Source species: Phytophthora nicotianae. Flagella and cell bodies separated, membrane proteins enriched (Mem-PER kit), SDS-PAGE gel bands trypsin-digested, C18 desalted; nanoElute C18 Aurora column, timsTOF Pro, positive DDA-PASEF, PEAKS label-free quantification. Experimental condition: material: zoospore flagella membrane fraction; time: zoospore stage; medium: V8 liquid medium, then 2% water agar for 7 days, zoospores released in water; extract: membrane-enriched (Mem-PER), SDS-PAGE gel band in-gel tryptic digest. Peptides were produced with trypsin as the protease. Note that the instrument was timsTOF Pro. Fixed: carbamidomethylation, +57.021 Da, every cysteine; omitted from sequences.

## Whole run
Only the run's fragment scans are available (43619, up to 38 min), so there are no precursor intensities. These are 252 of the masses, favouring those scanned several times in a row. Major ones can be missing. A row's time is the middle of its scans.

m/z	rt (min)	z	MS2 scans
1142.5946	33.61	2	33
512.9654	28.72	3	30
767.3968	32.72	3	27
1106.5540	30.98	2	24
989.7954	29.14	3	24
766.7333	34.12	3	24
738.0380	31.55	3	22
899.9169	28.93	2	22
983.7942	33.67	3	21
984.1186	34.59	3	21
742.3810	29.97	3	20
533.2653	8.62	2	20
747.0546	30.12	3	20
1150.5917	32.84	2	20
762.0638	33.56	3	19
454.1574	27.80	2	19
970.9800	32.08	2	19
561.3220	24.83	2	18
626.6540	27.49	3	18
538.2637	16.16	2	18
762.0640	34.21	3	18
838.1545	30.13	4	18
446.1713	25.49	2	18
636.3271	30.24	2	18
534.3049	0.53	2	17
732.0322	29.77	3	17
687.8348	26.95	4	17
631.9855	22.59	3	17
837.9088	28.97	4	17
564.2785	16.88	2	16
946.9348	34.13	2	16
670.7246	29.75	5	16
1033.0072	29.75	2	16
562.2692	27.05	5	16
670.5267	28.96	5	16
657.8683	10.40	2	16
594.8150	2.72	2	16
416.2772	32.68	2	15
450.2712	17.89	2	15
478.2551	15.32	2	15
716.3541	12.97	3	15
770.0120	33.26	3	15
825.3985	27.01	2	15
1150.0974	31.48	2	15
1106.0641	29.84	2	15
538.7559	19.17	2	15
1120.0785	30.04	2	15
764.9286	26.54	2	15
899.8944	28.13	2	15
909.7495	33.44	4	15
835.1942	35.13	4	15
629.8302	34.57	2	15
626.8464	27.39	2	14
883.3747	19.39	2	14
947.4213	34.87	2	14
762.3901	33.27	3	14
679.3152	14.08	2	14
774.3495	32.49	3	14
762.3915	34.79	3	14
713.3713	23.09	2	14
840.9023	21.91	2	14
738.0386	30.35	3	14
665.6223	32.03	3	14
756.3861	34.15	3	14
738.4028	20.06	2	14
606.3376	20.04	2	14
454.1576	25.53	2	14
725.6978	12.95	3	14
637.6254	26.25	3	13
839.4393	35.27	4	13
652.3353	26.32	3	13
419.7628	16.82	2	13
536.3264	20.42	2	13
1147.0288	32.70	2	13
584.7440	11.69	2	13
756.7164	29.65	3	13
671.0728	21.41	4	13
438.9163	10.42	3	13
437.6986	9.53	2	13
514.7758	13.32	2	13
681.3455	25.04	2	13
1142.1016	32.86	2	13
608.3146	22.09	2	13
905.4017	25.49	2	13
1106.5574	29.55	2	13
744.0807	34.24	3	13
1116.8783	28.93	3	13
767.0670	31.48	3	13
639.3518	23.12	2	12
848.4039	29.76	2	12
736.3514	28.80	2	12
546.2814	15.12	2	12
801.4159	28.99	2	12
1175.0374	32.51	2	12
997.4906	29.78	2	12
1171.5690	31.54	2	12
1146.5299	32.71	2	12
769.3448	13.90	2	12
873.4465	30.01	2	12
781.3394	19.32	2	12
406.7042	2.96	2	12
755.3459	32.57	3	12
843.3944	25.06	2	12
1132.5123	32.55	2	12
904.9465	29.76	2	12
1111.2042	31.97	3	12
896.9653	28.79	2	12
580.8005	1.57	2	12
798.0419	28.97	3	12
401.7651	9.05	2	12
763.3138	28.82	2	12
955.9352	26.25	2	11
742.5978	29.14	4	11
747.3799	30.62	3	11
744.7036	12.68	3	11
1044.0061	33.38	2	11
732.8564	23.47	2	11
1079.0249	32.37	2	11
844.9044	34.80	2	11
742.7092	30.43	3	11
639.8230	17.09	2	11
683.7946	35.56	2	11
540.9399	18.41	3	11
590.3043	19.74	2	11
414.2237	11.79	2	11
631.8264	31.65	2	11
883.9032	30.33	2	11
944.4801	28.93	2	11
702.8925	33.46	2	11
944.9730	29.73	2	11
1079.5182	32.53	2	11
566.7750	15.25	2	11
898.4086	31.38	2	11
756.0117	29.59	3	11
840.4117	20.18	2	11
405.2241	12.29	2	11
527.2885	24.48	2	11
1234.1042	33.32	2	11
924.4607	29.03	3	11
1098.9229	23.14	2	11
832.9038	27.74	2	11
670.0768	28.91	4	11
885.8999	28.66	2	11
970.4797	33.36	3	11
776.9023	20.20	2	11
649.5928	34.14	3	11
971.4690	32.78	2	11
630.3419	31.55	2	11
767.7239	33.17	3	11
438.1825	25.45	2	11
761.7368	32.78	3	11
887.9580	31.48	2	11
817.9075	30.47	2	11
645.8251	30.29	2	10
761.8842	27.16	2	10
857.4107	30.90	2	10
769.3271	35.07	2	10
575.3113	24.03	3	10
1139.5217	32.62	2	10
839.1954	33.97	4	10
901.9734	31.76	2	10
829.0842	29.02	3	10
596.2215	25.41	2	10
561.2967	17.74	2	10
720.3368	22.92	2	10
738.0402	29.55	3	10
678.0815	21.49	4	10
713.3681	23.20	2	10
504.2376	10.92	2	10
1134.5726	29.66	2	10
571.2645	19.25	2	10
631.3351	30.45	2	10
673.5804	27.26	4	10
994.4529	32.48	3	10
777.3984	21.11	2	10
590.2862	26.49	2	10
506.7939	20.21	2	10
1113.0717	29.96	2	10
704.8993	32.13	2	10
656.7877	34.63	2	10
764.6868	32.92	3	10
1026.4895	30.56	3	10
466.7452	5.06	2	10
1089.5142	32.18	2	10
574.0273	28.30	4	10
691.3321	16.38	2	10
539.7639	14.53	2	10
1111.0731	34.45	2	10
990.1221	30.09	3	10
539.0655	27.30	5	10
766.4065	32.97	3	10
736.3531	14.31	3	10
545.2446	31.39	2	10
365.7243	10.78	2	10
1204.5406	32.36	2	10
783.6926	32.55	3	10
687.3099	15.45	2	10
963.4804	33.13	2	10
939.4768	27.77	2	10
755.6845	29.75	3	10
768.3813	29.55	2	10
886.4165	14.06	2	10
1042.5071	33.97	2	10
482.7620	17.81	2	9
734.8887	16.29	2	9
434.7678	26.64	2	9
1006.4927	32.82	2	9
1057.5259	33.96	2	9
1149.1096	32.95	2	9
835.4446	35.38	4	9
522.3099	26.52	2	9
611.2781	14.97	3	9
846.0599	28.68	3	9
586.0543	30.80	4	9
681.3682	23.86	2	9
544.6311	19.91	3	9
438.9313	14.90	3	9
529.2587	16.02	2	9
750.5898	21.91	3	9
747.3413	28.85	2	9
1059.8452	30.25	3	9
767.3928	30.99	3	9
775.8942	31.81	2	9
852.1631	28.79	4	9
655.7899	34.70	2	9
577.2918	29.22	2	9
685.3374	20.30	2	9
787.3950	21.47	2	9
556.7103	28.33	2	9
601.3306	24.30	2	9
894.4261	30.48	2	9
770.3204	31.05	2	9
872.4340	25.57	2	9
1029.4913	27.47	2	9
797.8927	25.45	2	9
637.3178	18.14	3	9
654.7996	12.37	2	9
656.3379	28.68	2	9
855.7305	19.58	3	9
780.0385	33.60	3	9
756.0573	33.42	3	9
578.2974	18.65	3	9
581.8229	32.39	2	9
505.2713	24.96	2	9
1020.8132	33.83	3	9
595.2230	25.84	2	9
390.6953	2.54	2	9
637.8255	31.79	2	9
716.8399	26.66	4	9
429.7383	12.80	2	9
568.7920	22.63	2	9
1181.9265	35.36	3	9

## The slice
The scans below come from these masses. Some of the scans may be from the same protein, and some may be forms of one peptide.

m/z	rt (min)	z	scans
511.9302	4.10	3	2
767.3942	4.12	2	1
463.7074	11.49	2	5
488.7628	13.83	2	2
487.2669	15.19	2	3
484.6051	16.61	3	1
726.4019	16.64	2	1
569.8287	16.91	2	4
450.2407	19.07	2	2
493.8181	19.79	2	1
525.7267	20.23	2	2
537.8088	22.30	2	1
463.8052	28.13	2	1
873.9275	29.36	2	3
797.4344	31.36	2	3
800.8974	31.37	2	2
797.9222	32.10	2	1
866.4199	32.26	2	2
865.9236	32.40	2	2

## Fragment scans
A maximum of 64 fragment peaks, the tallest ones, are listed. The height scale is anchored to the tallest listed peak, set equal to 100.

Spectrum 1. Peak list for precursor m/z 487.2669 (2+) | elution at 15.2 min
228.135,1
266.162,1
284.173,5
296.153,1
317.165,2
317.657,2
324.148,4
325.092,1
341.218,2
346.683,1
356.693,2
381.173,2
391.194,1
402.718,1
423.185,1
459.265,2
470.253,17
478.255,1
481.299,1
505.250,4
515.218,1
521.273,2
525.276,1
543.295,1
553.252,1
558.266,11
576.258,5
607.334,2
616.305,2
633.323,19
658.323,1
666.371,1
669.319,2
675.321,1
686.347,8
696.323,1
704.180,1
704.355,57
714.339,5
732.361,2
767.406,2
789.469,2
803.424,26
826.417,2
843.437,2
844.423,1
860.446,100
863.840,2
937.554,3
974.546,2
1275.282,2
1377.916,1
Proposed peptide: IGVAYWHK
Match confidence: high
Source protein: Adenylosuccinate synthetase (L915_01390, W2HMI9)
Peak annotations: int(GVA) at 228.135; y2-H2O at 266.162; y2 at 284.173; int(WH-CO) at 296.153; y4(2+) at 317.165; int(WH) at 324.148; b4 at 341.218; y3 at 470.253; y4 at 633.323; y5 at 704.355; y6 at 803.424; y7 at 860.446

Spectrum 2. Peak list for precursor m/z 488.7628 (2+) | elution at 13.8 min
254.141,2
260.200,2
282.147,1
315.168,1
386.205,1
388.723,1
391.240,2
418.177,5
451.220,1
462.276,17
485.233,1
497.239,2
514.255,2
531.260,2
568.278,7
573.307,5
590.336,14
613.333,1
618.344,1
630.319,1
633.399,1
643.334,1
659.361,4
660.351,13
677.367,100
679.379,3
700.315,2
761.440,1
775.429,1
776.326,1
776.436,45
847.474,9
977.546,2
Proposed peptide: EAVSQAMLK
Match confidence: high
Source protein: Adenylosuccinate synthetase (L915_01390, W2HMI9)
Peak annotations: y2 at 260.200; b3-H2O at 282.147; int(VSQ) at 315.168; int(AVSQ) at 386.205; y7(2+) at 388.723; y3 at 391.240; int(SQAM) at 418.177; y4 at 462.276; b5-H2O at 497.239; b6-H2O at 568.278; y5-NH3 at 573.307; y5 at 590.336; y6-H2O at 659.361; y6 at 677.367; y7 at 776.436; y8 at 847.474

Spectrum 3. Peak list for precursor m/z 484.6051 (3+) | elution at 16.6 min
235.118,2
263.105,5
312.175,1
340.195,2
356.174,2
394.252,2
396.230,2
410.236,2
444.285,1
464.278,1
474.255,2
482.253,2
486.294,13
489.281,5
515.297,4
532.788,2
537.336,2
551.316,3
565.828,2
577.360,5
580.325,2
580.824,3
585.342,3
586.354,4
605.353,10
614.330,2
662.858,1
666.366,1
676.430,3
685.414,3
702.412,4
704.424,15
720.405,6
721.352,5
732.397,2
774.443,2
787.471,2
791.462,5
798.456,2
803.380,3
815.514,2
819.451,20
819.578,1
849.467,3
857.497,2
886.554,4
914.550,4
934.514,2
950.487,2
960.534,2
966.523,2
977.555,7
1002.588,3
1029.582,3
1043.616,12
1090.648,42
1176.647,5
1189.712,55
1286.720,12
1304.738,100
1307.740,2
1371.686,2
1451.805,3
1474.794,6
Proposed peptide: FDVITRPHPLEK
Match confidence: high
Source protein: Adenylosuccinate synthetase (L915_01390, W2HMI9)
Peak annotations: int(PH) at 235.118; b2 at 263.105; y5(2+) at 312.175; y4 at 486.294; y8(2+) at 489.281; b10-NH3(2+) at 580.325; y10-H2O(2+) at 586.354; y6 at 720.405; b6 at 732.397; y8-NH3 at 960.534; b8 at 966.523; y8 at 977.555; y9 at 1090.648; b10 at 1176.647; y10 at 1189.712; y11-H2O at 1286.720; y11 at 1304.738; precursor at 1451.805

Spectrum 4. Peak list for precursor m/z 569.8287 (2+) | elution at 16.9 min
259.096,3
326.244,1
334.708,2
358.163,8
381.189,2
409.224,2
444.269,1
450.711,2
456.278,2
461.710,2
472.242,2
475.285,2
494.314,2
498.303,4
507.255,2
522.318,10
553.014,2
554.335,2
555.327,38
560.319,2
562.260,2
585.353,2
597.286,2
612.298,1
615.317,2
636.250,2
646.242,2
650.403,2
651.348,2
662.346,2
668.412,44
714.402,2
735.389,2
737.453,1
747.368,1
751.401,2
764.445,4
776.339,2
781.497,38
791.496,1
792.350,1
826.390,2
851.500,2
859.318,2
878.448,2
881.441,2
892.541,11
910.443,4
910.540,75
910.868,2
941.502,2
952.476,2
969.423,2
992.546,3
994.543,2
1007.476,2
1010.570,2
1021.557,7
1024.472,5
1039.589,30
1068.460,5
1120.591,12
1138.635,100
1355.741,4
Proposed peptide: VEELLGTHIK
Match confidence: high
Source protein: Adenylosuccinate synthetase (L915_01390, W2HMI9)
Peak annotations: int(EE) at 259.096; y6(2+) at 334.708; b3 at 358.163; int(LGTH) at 409.224; y4 at 498.303; y5 at 555.327; y6-H2O at 650.403; y6 at 668.412; y7 at 781.497; y8 at 910.540; b9 at 992.546; y9 at 1039.589

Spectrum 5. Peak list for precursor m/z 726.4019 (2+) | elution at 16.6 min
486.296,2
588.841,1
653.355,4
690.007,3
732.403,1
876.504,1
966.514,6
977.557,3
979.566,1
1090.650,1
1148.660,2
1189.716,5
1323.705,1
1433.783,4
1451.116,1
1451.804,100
Same neutral mass as scan 3, at another charge and at about the same time. The peaks in common include scan 3's b6, b8, y4, y8, y9 and y10.
Proposed peptide: FDVITRPHPLEK
Match confidence: high
Source protein: Adenylosuccinate synthetase (L915_01390, W2HMI9)
Peak annotations: y4 at 486.296; b10(2+) at 588.841; b11(2+) at 653.355; b6 at 732.403; y7 at 876.504; b8 at 966.514; y8 at 977.557; y9 at 1090.650; y10 at 1189.716; precursor at 1451.804

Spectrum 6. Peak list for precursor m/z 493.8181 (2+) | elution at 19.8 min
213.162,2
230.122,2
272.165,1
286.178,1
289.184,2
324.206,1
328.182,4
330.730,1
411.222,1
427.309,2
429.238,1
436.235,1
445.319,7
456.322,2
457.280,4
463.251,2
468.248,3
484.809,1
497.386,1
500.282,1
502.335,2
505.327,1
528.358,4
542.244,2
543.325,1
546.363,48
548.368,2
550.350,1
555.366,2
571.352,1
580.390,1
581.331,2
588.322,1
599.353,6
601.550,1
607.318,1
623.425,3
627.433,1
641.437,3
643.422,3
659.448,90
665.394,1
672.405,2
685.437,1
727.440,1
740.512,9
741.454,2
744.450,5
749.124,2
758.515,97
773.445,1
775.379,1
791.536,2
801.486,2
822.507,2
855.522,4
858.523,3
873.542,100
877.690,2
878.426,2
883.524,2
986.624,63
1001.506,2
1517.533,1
Proposed peptide: LDVLTGLKK
Match confidence: high
Source protein: Adenylosuccinate synthetase (L915_01390, W2HMI9)
Peak annotations: int(VL) at 213.162; int(DVLT) at 429.238; y4 at 445.319; precursor-H2O(2+) at 484.809; y5 at 546.363; b6-H2O at 581.331; y6-H2O at 641.437; y6 at 659.448; y7-H2O at 740.512; y7 at 758.515; b8-H2O at 822.507; y8 at 873.542; precursor at 986.624

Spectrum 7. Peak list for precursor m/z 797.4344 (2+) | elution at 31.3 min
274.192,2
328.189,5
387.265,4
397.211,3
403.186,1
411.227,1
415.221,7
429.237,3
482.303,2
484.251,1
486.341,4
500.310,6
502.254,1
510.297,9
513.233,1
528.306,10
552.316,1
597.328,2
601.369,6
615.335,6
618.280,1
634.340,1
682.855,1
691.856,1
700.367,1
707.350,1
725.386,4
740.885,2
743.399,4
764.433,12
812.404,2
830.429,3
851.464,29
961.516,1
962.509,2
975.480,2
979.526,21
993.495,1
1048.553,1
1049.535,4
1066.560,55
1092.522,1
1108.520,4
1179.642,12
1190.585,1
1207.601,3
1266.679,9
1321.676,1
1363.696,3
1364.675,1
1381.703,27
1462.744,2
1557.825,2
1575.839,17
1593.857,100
Proposed peptide: LVDSLSQSYDVIVR
Match confidence: high
Source protein: Adenylosuccinate synthetase (L915_01390, W2HMI9)
Peak annotations: y2 at 274.192; b3 at 328.189; b4-H2O at 397.211; int(DSLS) at 403.186; b4 at 415.221; y4 at 486.341; a5 at 500.310; b5-H2O at 510.297; b5 at 528.306; b6-H2O at 597.328; y5 at 601.369; b6 at 615.335; b7-H2O at 725.386; y13(2+) at 740.885; b7 at 743.399; y6 at 764.433; b8 at 830.429; y7 at 851.464; y8-H2O at 961.516; y8-NH3 at 962.509; b9-H2O at 975.480; y8 at 979.526; b9 at 993.495; y9-H2O at 1048.553; y9-NH3 at 1049.535; y9 at 1066.560; b10 at 1108.520; y10 at 1179.642; b11 at 1207.601; y11 at 1266.679; y12-H2O at 1363.696; y12-NH3 at 1364.675; y12 at 1381.703; precursor at 1593.857

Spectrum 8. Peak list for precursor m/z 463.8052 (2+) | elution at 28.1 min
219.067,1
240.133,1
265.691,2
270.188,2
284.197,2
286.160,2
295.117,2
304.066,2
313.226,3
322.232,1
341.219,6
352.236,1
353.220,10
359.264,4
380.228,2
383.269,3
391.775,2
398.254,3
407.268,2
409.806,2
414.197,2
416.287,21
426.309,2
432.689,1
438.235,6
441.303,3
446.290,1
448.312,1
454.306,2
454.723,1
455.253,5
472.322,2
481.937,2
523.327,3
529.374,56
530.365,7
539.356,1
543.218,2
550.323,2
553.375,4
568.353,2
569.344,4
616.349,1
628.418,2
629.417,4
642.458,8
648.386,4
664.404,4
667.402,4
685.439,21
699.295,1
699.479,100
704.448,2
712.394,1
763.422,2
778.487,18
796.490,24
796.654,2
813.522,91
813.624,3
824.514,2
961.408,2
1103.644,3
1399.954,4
Proposed peptide: LNGIIGIVK
Match confidence: high
Source protein: Adenylosuccinate synthetase (L915_01390, W2HMI9)
Peak annotations: int(GII) at 284.197; int(GIIG) at 341.219; y3 at 359.264; b4-H2O at 380.228; int(IGIV) at 383.269; y8(2+) at 407.268; y4 at 416.287; y5 at 529.374; b6 at 568.353; y6 at 642.458; b7-NH3 at 664.404; y7 at 699.479; y8-NH3 at 796.490; y8 at 813.522

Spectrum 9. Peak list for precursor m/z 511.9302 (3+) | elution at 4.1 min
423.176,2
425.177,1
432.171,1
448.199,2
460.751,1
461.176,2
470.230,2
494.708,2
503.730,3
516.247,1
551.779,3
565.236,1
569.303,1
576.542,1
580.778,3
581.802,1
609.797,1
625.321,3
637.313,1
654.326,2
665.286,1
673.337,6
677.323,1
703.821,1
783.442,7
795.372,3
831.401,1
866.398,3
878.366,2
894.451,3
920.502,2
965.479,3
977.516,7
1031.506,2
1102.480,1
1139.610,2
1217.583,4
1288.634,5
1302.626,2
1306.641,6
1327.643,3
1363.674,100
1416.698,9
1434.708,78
Proposed peptide: VAGGSNAGHTIVHEGK
Match confidence: high
Source protein: Adenylosuccinate synthetase (L915_01390, W2HMI9)
Peak annotations: y8(2+) at 460.751; y4 at 470.230; y5 at 569.303; y11(2+) at 581.802; y12(2+) at 625.321; y14-H2O(2+) at 673.337; y7 at 783.442; y8 at 920.502; b11 at 965.479; y9 at 977.516; y13-H2O at 1288.634; y13 at 1306.641; y14 at 1363.674; y15-H2O at 1416.698; y15 at 1434.708

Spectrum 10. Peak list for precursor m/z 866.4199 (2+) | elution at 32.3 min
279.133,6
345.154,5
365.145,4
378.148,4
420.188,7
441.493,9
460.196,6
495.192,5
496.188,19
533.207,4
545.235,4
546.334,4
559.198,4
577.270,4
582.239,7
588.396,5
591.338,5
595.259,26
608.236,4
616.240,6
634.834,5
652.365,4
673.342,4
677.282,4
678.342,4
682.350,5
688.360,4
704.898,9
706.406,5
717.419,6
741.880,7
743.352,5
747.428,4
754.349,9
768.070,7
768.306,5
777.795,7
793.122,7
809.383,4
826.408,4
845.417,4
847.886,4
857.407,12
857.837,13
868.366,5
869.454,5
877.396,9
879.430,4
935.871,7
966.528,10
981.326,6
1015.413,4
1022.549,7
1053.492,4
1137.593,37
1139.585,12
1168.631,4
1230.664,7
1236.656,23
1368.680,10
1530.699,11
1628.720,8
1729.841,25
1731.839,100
Proposed peptide: YSNMVN(+0.98)GFTELNLTK
Match confidence: medium
Source protein: Adenylosuccinate synthetase (L915_01390, W2HMI9), if the peptide is right
Peak annotations: b3 at 365.145; b4 at 496.188; b5 at 595.259; y6 at 717.419; precursor-H2O(2+) at 857.407; b9 at 1015.413; y9 at 1022.549; y10 at 1137.593; y11 at 1236.656; precursor at 1731.839

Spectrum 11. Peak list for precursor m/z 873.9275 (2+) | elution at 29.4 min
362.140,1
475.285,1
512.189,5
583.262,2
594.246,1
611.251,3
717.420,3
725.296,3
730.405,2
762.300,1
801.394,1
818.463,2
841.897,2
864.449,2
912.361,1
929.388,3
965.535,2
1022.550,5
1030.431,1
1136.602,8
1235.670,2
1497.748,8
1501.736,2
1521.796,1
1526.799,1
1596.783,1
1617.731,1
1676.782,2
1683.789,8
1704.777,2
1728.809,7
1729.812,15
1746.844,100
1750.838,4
Proposed peptide: YSNM(+15.99)VNGFTELNLTK
Match confidence: high
Source protein: Adenylosuccinate synthetase (L915_01390, W2HMI9)
Peak annotations: y4 at 475.285; b4 at 512.189; b5 at 611.251; y6 at 717.420; b6 at 725.296; y7 at 818.463; b8-NH3 at 912.361; b8 at 929.388; y8 at 965.535; y9 at 1022.550; b9 at 1030.431; y10 at 1136.602; y11 at 1235.670; precursor at 1746.844

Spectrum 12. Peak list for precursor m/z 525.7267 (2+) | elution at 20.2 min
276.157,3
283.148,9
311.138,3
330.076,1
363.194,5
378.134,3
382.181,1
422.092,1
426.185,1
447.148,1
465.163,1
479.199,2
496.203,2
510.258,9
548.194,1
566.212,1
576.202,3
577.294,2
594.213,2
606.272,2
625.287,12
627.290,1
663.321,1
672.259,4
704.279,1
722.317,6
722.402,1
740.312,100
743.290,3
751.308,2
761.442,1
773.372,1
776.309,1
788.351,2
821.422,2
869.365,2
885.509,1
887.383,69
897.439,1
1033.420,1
Proposed peptide: YFDDFSEK
Match confidence: high
Source protein: Adenylosuccinate synthetase (L915_01390, W2HMI9)
Peak annotations: y2 at 276.157; a2 at 283.148; b2 at 311.138; int(FDD) at 378.134; int(DDFS) at 465.163; y4 at 510.258; y5 at 625.287; y6 at 740.312; y7-H2O at 869.365; y7 at 887.383

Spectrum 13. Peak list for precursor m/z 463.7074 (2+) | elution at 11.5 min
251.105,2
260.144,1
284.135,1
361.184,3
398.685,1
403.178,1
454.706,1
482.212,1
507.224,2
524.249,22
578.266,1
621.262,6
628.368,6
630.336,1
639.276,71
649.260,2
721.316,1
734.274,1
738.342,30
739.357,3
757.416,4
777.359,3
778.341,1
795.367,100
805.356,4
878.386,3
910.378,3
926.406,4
Proposed peptide: MGVDYEGR
Match confidence: high
Source protein: Adenylosuccinate synthetase (L915_01390, W2HMI9)
Peak annotations: a3 at 260.144; y3 at 361.184; precursor-H2O(2+) at 454.706; y4-NH3 at 507.224; y4 at 524.249; y5-H2O at 621.262; y5 at 639.276; y6-NH3 at 721.316; y6 at 738.342; y7-H2O at 777.359; y7-NH3 at 778.341; y7 at 795.367; precursor at 926.406

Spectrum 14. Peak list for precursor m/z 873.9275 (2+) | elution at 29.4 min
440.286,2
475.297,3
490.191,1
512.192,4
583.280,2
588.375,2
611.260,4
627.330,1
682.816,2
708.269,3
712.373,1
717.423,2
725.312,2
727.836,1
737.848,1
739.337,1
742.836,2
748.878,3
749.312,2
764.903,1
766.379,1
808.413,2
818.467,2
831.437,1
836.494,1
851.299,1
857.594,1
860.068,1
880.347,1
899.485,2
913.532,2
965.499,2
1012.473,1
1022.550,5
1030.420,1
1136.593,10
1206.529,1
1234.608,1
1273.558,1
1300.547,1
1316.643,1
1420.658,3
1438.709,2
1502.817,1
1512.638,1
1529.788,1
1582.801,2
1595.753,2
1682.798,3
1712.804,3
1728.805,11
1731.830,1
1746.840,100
Same precursor as scan 11 and at about the same time. The peaks in common include scan 11's b4, b5, b9, y4, y6, y7, y9 and y10.
Proposed peptide: YSNM(+15.99)VNGFTELNLTK
Match confidence: fairly high
Source protein: Adenylosuccinate synthetase (L915_01390, W2HMI9)
Peak annotations: y4 at 475.297; b4 at 512.192; y5 at 588.375; b5 at 611.260; b6-NH3 at 708.269; y6 at 717.423; y13(2+) at 748.878; y7 at 818.467; y9 at 1022.550; b9 at 1030.420; y10 at 1136.593; precursor at 1746.840

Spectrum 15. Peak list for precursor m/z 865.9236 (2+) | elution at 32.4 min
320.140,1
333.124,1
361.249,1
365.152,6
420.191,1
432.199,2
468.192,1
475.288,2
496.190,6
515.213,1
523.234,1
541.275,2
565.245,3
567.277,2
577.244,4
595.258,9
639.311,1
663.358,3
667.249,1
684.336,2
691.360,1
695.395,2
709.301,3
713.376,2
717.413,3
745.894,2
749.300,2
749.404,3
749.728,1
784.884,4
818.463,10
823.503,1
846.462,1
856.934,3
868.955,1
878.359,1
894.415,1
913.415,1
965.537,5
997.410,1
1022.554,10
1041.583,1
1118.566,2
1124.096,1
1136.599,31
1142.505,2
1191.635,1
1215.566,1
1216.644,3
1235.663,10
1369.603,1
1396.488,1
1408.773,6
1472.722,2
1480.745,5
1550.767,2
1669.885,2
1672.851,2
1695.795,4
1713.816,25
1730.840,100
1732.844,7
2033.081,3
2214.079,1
Against scan 11, the neutral mass is about 16.01 Da lighter. Recurring here: that scan's y4, y6, y7, y8, y9, y10 and y11. Moved by the same mass: scan 11's b4 to 496.190, b5 to 595.258, b6 to 709.301.
Proposed peptide: YSNMVNGFTELNLTK
Match confidence: high
Source protein: Adenylosuccinate synthetase (L915_01390, W2HMI9)
Peak annotations: int(SNM) at 333.124; y3 at 361.249; b3 at 365.152; int(NGFT) at 420.191; a4 at 468.192; y4 at 475.288; b4 at 496.190; b5-H2O at 577.244; b5 at 595.258; b6 at 709.301; y6 at 717.413; b7-NH3 at 749.300; y7 at 818.463; precursor-H2O(2+) at 856.934; y8 at 965.537; b9-NH3 at 997.410; y9 at 1022.554; y10-H2O at 1118.566; y10 at 1136.599; y11 at 1235.663; y13 at 1480.745; y14-NH3 at 1550.767; precursor at 1730.840

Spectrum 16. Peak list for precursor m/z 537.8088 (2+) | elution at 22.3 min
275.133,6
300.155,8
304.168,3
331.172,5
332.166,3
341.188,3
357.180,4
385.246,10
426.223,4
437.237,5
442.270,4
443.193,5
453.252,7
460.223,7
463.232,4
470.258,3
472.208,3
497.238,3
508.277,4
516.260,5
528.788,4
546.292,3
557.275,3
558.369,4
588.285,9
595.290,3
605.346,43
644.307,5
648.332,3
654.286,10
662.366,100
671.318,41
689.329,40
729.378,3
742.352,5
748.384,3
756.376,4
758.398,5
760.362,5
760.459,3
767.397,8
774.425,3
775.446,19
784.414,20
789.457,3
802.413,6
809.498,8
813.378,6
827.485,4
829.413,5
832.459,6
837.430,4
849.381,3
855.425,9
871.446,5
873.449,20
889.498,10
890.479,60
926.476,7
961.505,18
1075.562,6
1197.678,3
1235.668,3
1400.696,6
Proposed peptide: LADIGPAYVR
Match confidence: fairly high
Source protein: FMN hydroxy acid dehydrogenase domain-containing protein (AM588_10007892, W2FLA7)
Peak annotations: b3 at 300.155; b5 at 470.258; precursor-H2O(2+) at 528.788; y5 at 605.346; y6 at 662.366; y7 at 775.446; y8-NH3 at 873.449; y8 at 890.479; y9 at 961.505

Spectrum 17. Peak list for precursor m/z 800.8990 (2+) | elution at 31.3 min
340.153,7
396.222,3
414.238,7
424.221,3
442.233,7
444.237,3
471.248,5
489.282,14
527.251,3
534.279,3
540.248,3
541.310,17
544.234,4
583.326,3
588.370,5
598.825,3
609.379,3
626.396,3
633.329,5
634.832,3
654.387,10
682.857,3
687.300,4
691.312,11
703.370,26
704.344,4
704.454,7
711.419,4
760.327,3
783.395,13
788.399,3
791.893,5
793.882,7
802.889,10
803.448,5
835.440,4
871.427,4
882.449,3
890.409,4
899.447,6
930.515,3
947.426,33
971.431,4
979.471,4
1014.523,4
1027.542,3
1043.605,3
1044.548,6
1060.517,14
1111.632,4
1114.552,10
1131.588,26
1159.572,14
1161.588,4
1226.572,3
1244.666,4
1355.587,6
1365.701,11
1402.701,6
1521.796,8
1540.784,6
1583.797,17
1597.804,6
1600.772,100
Proposed peptide: AGVDVVLGAQWGDEGK
Match confidence: fairly high
Source protein: Adenylosuccinate synthetase (L915_01390, W2HMI9)
Peak annotations: a5 at 414.238; b5-H2O at 424.221; b5 at 442.233; b6 at 541.310; a7 at 626.396; b7 at 654.387; y6 at 691.312; b8 at 711.419; precursor-H2O(2+) at 791.893; y8 at 890.409; y9 at 947.426; y10 at 1060.517; y11 at 1159.572

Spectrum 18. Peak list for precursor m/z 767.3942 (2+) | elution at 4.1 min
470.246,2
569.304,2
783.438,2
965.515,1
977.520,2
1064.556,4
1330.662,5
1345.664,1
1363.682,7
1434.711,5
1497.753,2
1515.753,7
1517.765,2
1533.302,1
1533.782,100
Same neutral mass as scan 9, at another charge and at about the same time. Recurring here: scan 9's y5, y7, y9, y14 and y15.
Proposed peptide: VAGGSNAGHTIVHEGK
Match confidence: fairly high
Source protein: Adenylosuccinate synthetase (L915_01390, W2HMI9)
Peak annotations: y5 at 569.304; y7 at 783.438; y9 at 977.520; b12 at 1064.556; b14 at 1330.662; y14-H2O at 1345.664; y14 at 1363.682; y15 at 1434.711; precursor at 1533.782

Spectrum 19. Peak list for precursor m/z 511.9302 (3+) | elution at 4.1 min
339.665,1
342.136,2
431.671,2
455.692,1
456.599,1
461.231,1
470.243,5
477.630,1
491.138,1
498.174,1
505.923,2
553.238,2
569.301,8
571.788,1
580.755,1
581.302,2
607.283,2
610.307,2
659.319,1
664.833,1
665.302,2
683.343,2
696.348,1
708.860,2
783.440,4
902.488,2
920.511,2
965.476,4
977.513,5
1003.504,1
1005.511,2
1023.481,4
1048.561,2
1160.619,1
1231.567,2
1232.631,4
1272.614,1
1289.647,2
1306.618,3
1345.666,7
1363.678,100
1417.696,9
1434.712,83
The same precursor as scan 9 and at about the same time. The peaks in common include that scan's b11, y5, y7, y8, y9, y14 and y15.
Proposed peptide: VAGGSNAGHTIVHEGK
Match confidence: high
Source protein: Adenylosuccinate synthetase (L915_01390, W2HMI9)
Peak annotations: y4 at 470.243; precursor-H2O(3+) at 505.923; y5 at 569.301; y15-H2O(2+) at 708.860; y7 at 783.440; y8-H2O at 902.488; y8 at 920.511; b11 at 965.476; y9 at 977.513; y10 at 1048.561; y13-NH3 at 1289.647; y14-H2O at 1345.666; y14 at 1363.678; y15-NH3 at 1417.696; y15 at 1434.712

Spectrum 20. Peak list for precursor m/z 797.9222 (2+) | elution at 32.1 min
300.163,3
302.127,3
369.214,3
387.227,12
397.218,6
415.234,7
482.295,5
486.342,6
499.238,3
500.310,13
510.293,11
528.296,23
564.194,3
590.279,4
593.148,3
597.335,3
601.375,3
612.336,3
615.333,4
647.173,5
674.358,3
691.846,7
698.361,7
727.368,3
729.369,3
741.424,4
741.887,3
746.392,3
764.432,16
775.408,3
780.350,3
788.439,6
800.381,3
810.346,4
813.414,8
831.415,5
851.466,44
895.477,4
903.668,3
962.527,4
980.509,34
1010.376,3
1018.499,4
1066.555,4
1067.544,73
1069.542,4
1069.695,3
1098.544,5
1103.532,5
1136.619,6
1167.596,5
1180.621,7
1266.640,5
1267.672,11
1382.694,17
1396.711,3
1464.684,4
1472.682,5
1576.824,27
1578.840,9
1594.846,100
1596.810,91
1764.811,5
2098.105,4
Relative to scan 7, this peptide measures about 0.98 Da heavier. The peaks in common include that scan's b6, y4, y5, y6 and y7. Shifted by that mass: that scan's b8 to 831.415, y8 to 980.509, y9 to 1067.544, y10 to 1180.621, y11 to 1267.672.
Proposed peptide: LVDSLSQ(+0.98)SYDVIVR
Match confidence: high
Source protein: Adenylosuccinate synthetase (L915_01390, W2HMI9)
Peak annotations: y4 at 486.342; b5-H2O at 510.293; b6-H2O at 597.335; y5 at 601.375; b6 at 615.333; y12(2+) at 691.846; y6 at 764.432; b8-H2O at 813.414; b8 at 831.415; y7 at 851.466; y8 at 980.509; y9 at 1067.544; y10 at 1180.621; y11 at 1267.672; y12 at 1382.694; precursor at 1594.846

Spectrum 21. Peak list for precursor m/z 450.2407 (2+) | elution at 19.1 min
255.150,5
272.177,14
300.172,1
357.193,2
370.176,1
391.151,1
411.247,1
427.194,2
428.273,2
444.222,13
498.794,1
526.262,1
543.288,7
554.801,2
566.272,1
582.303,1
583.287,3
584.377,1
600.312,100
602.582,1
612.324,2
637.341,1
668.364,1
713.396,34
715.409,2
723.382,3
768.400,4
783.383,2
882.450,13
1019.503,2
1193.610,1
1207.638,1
Proposed peptide: WIGVGPDR
Match confidence: high
Source protein: Adenylosuccinate synthetase (L915_01390, W2HMI9)
Peak annotations: a2 at 272.177; b2 at 300.172; b3 at 357.193; y3-NH3 at 370.176; y4-NH3 at 427.194; y4 at 444.222; y5-NH3 at 526.262; y5 at 543.288; y6-H2O at 582.303; y6-NH3 at 583.287; y6 at 600.312; y7 at 713.396

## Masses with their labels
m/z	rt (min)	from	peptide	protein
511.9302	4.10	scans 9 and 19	VAGGSNAGHTIVHEGK	Adenylosuccinate synthetase (W2HMI9)
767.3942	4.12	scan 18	VAGGSNAGHTIVHEGK	Adenylosuccinate synthetase (W2HMI9)
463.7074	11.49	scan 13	MGVDYEGR	Adenylosuccinate synthetase (W2HMI9)
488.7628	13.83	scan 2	EAVSQAMLK	Adenylosuccinate synthetase (W2HMI9)
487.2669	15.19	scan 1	IGVAYWHK	Adenylosuccinate synthetase (W2HMI9)
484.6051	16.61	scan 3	FDVITRPHPLEK	Adenylosuccinate synthetase (W2HMI9)
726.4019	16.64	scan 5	FDVITRPHPLEK	Adenylosuccinate synthetase (W2HMI9)
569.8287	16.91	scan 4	VEELLGTHIK	Adenylosuccinate synthetase (W2HMI9)
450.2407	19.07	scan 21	WIGVGPDR	Adenylosuccinate synthetase (W2HMI9)
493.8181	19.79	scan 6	LDVLTGLKK	Adenylosuccinate synthetase (W2HMI9)
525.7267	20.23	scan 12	YFDDFSEK	Adenylosuccinate synthetase (W2HMI9)
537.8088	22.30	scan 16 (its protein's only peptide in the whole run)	LADIGPAYVR	FMN hydroxy acid dehydrogenase domain-containing protein (W2FLA7) (rests on one peptide)
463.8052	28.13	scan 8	LNGIIGIVK	Adenylosuccinate synthetase (W2HMI9)
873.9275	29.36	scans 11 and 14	YSNM(+15.99)VNGFTELNLTK	Adenylosuccinate synthetase (W2HMI9)
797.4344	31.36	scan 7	LVDSLSQSYDVIVR	Adenylosuccinate synthetase (W2HMI9)
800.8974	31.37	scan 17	AGVDVVLGAQWGDEGK	Adenylosuccinate synthetase (W2HMI9)
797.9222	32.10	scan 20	LVDSLSQ(+0.98)SYDVIVR	Adenylosuccinate synthetase (W2HMI9)
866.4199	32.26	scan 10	YSNMVN(+0.98)GFTELNLTK (uncertain)	Adenylosuccinate synthetase (W2HMI9), if the peptide is right
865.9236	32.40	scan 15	YSNMVNGFTELNLTK	Adenylosuccinate synthetase (W2HMI9)

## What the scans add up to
- Scans 1, 2, 3, 4, 5, 6, 7, 8, 9, 11, 12, 13, 14, 15, 17, 18, 19, 20 and 21: 13 peptides of Adenylosuccinate synthetase (L915_01390, W2HMI9). These scans cover residues 90-98, 123-138, 141-170, 211-218, 275-282, 377-385, 435-458, 461-468 and 519-548 of its 554 residues. Scan 10 may belong here too.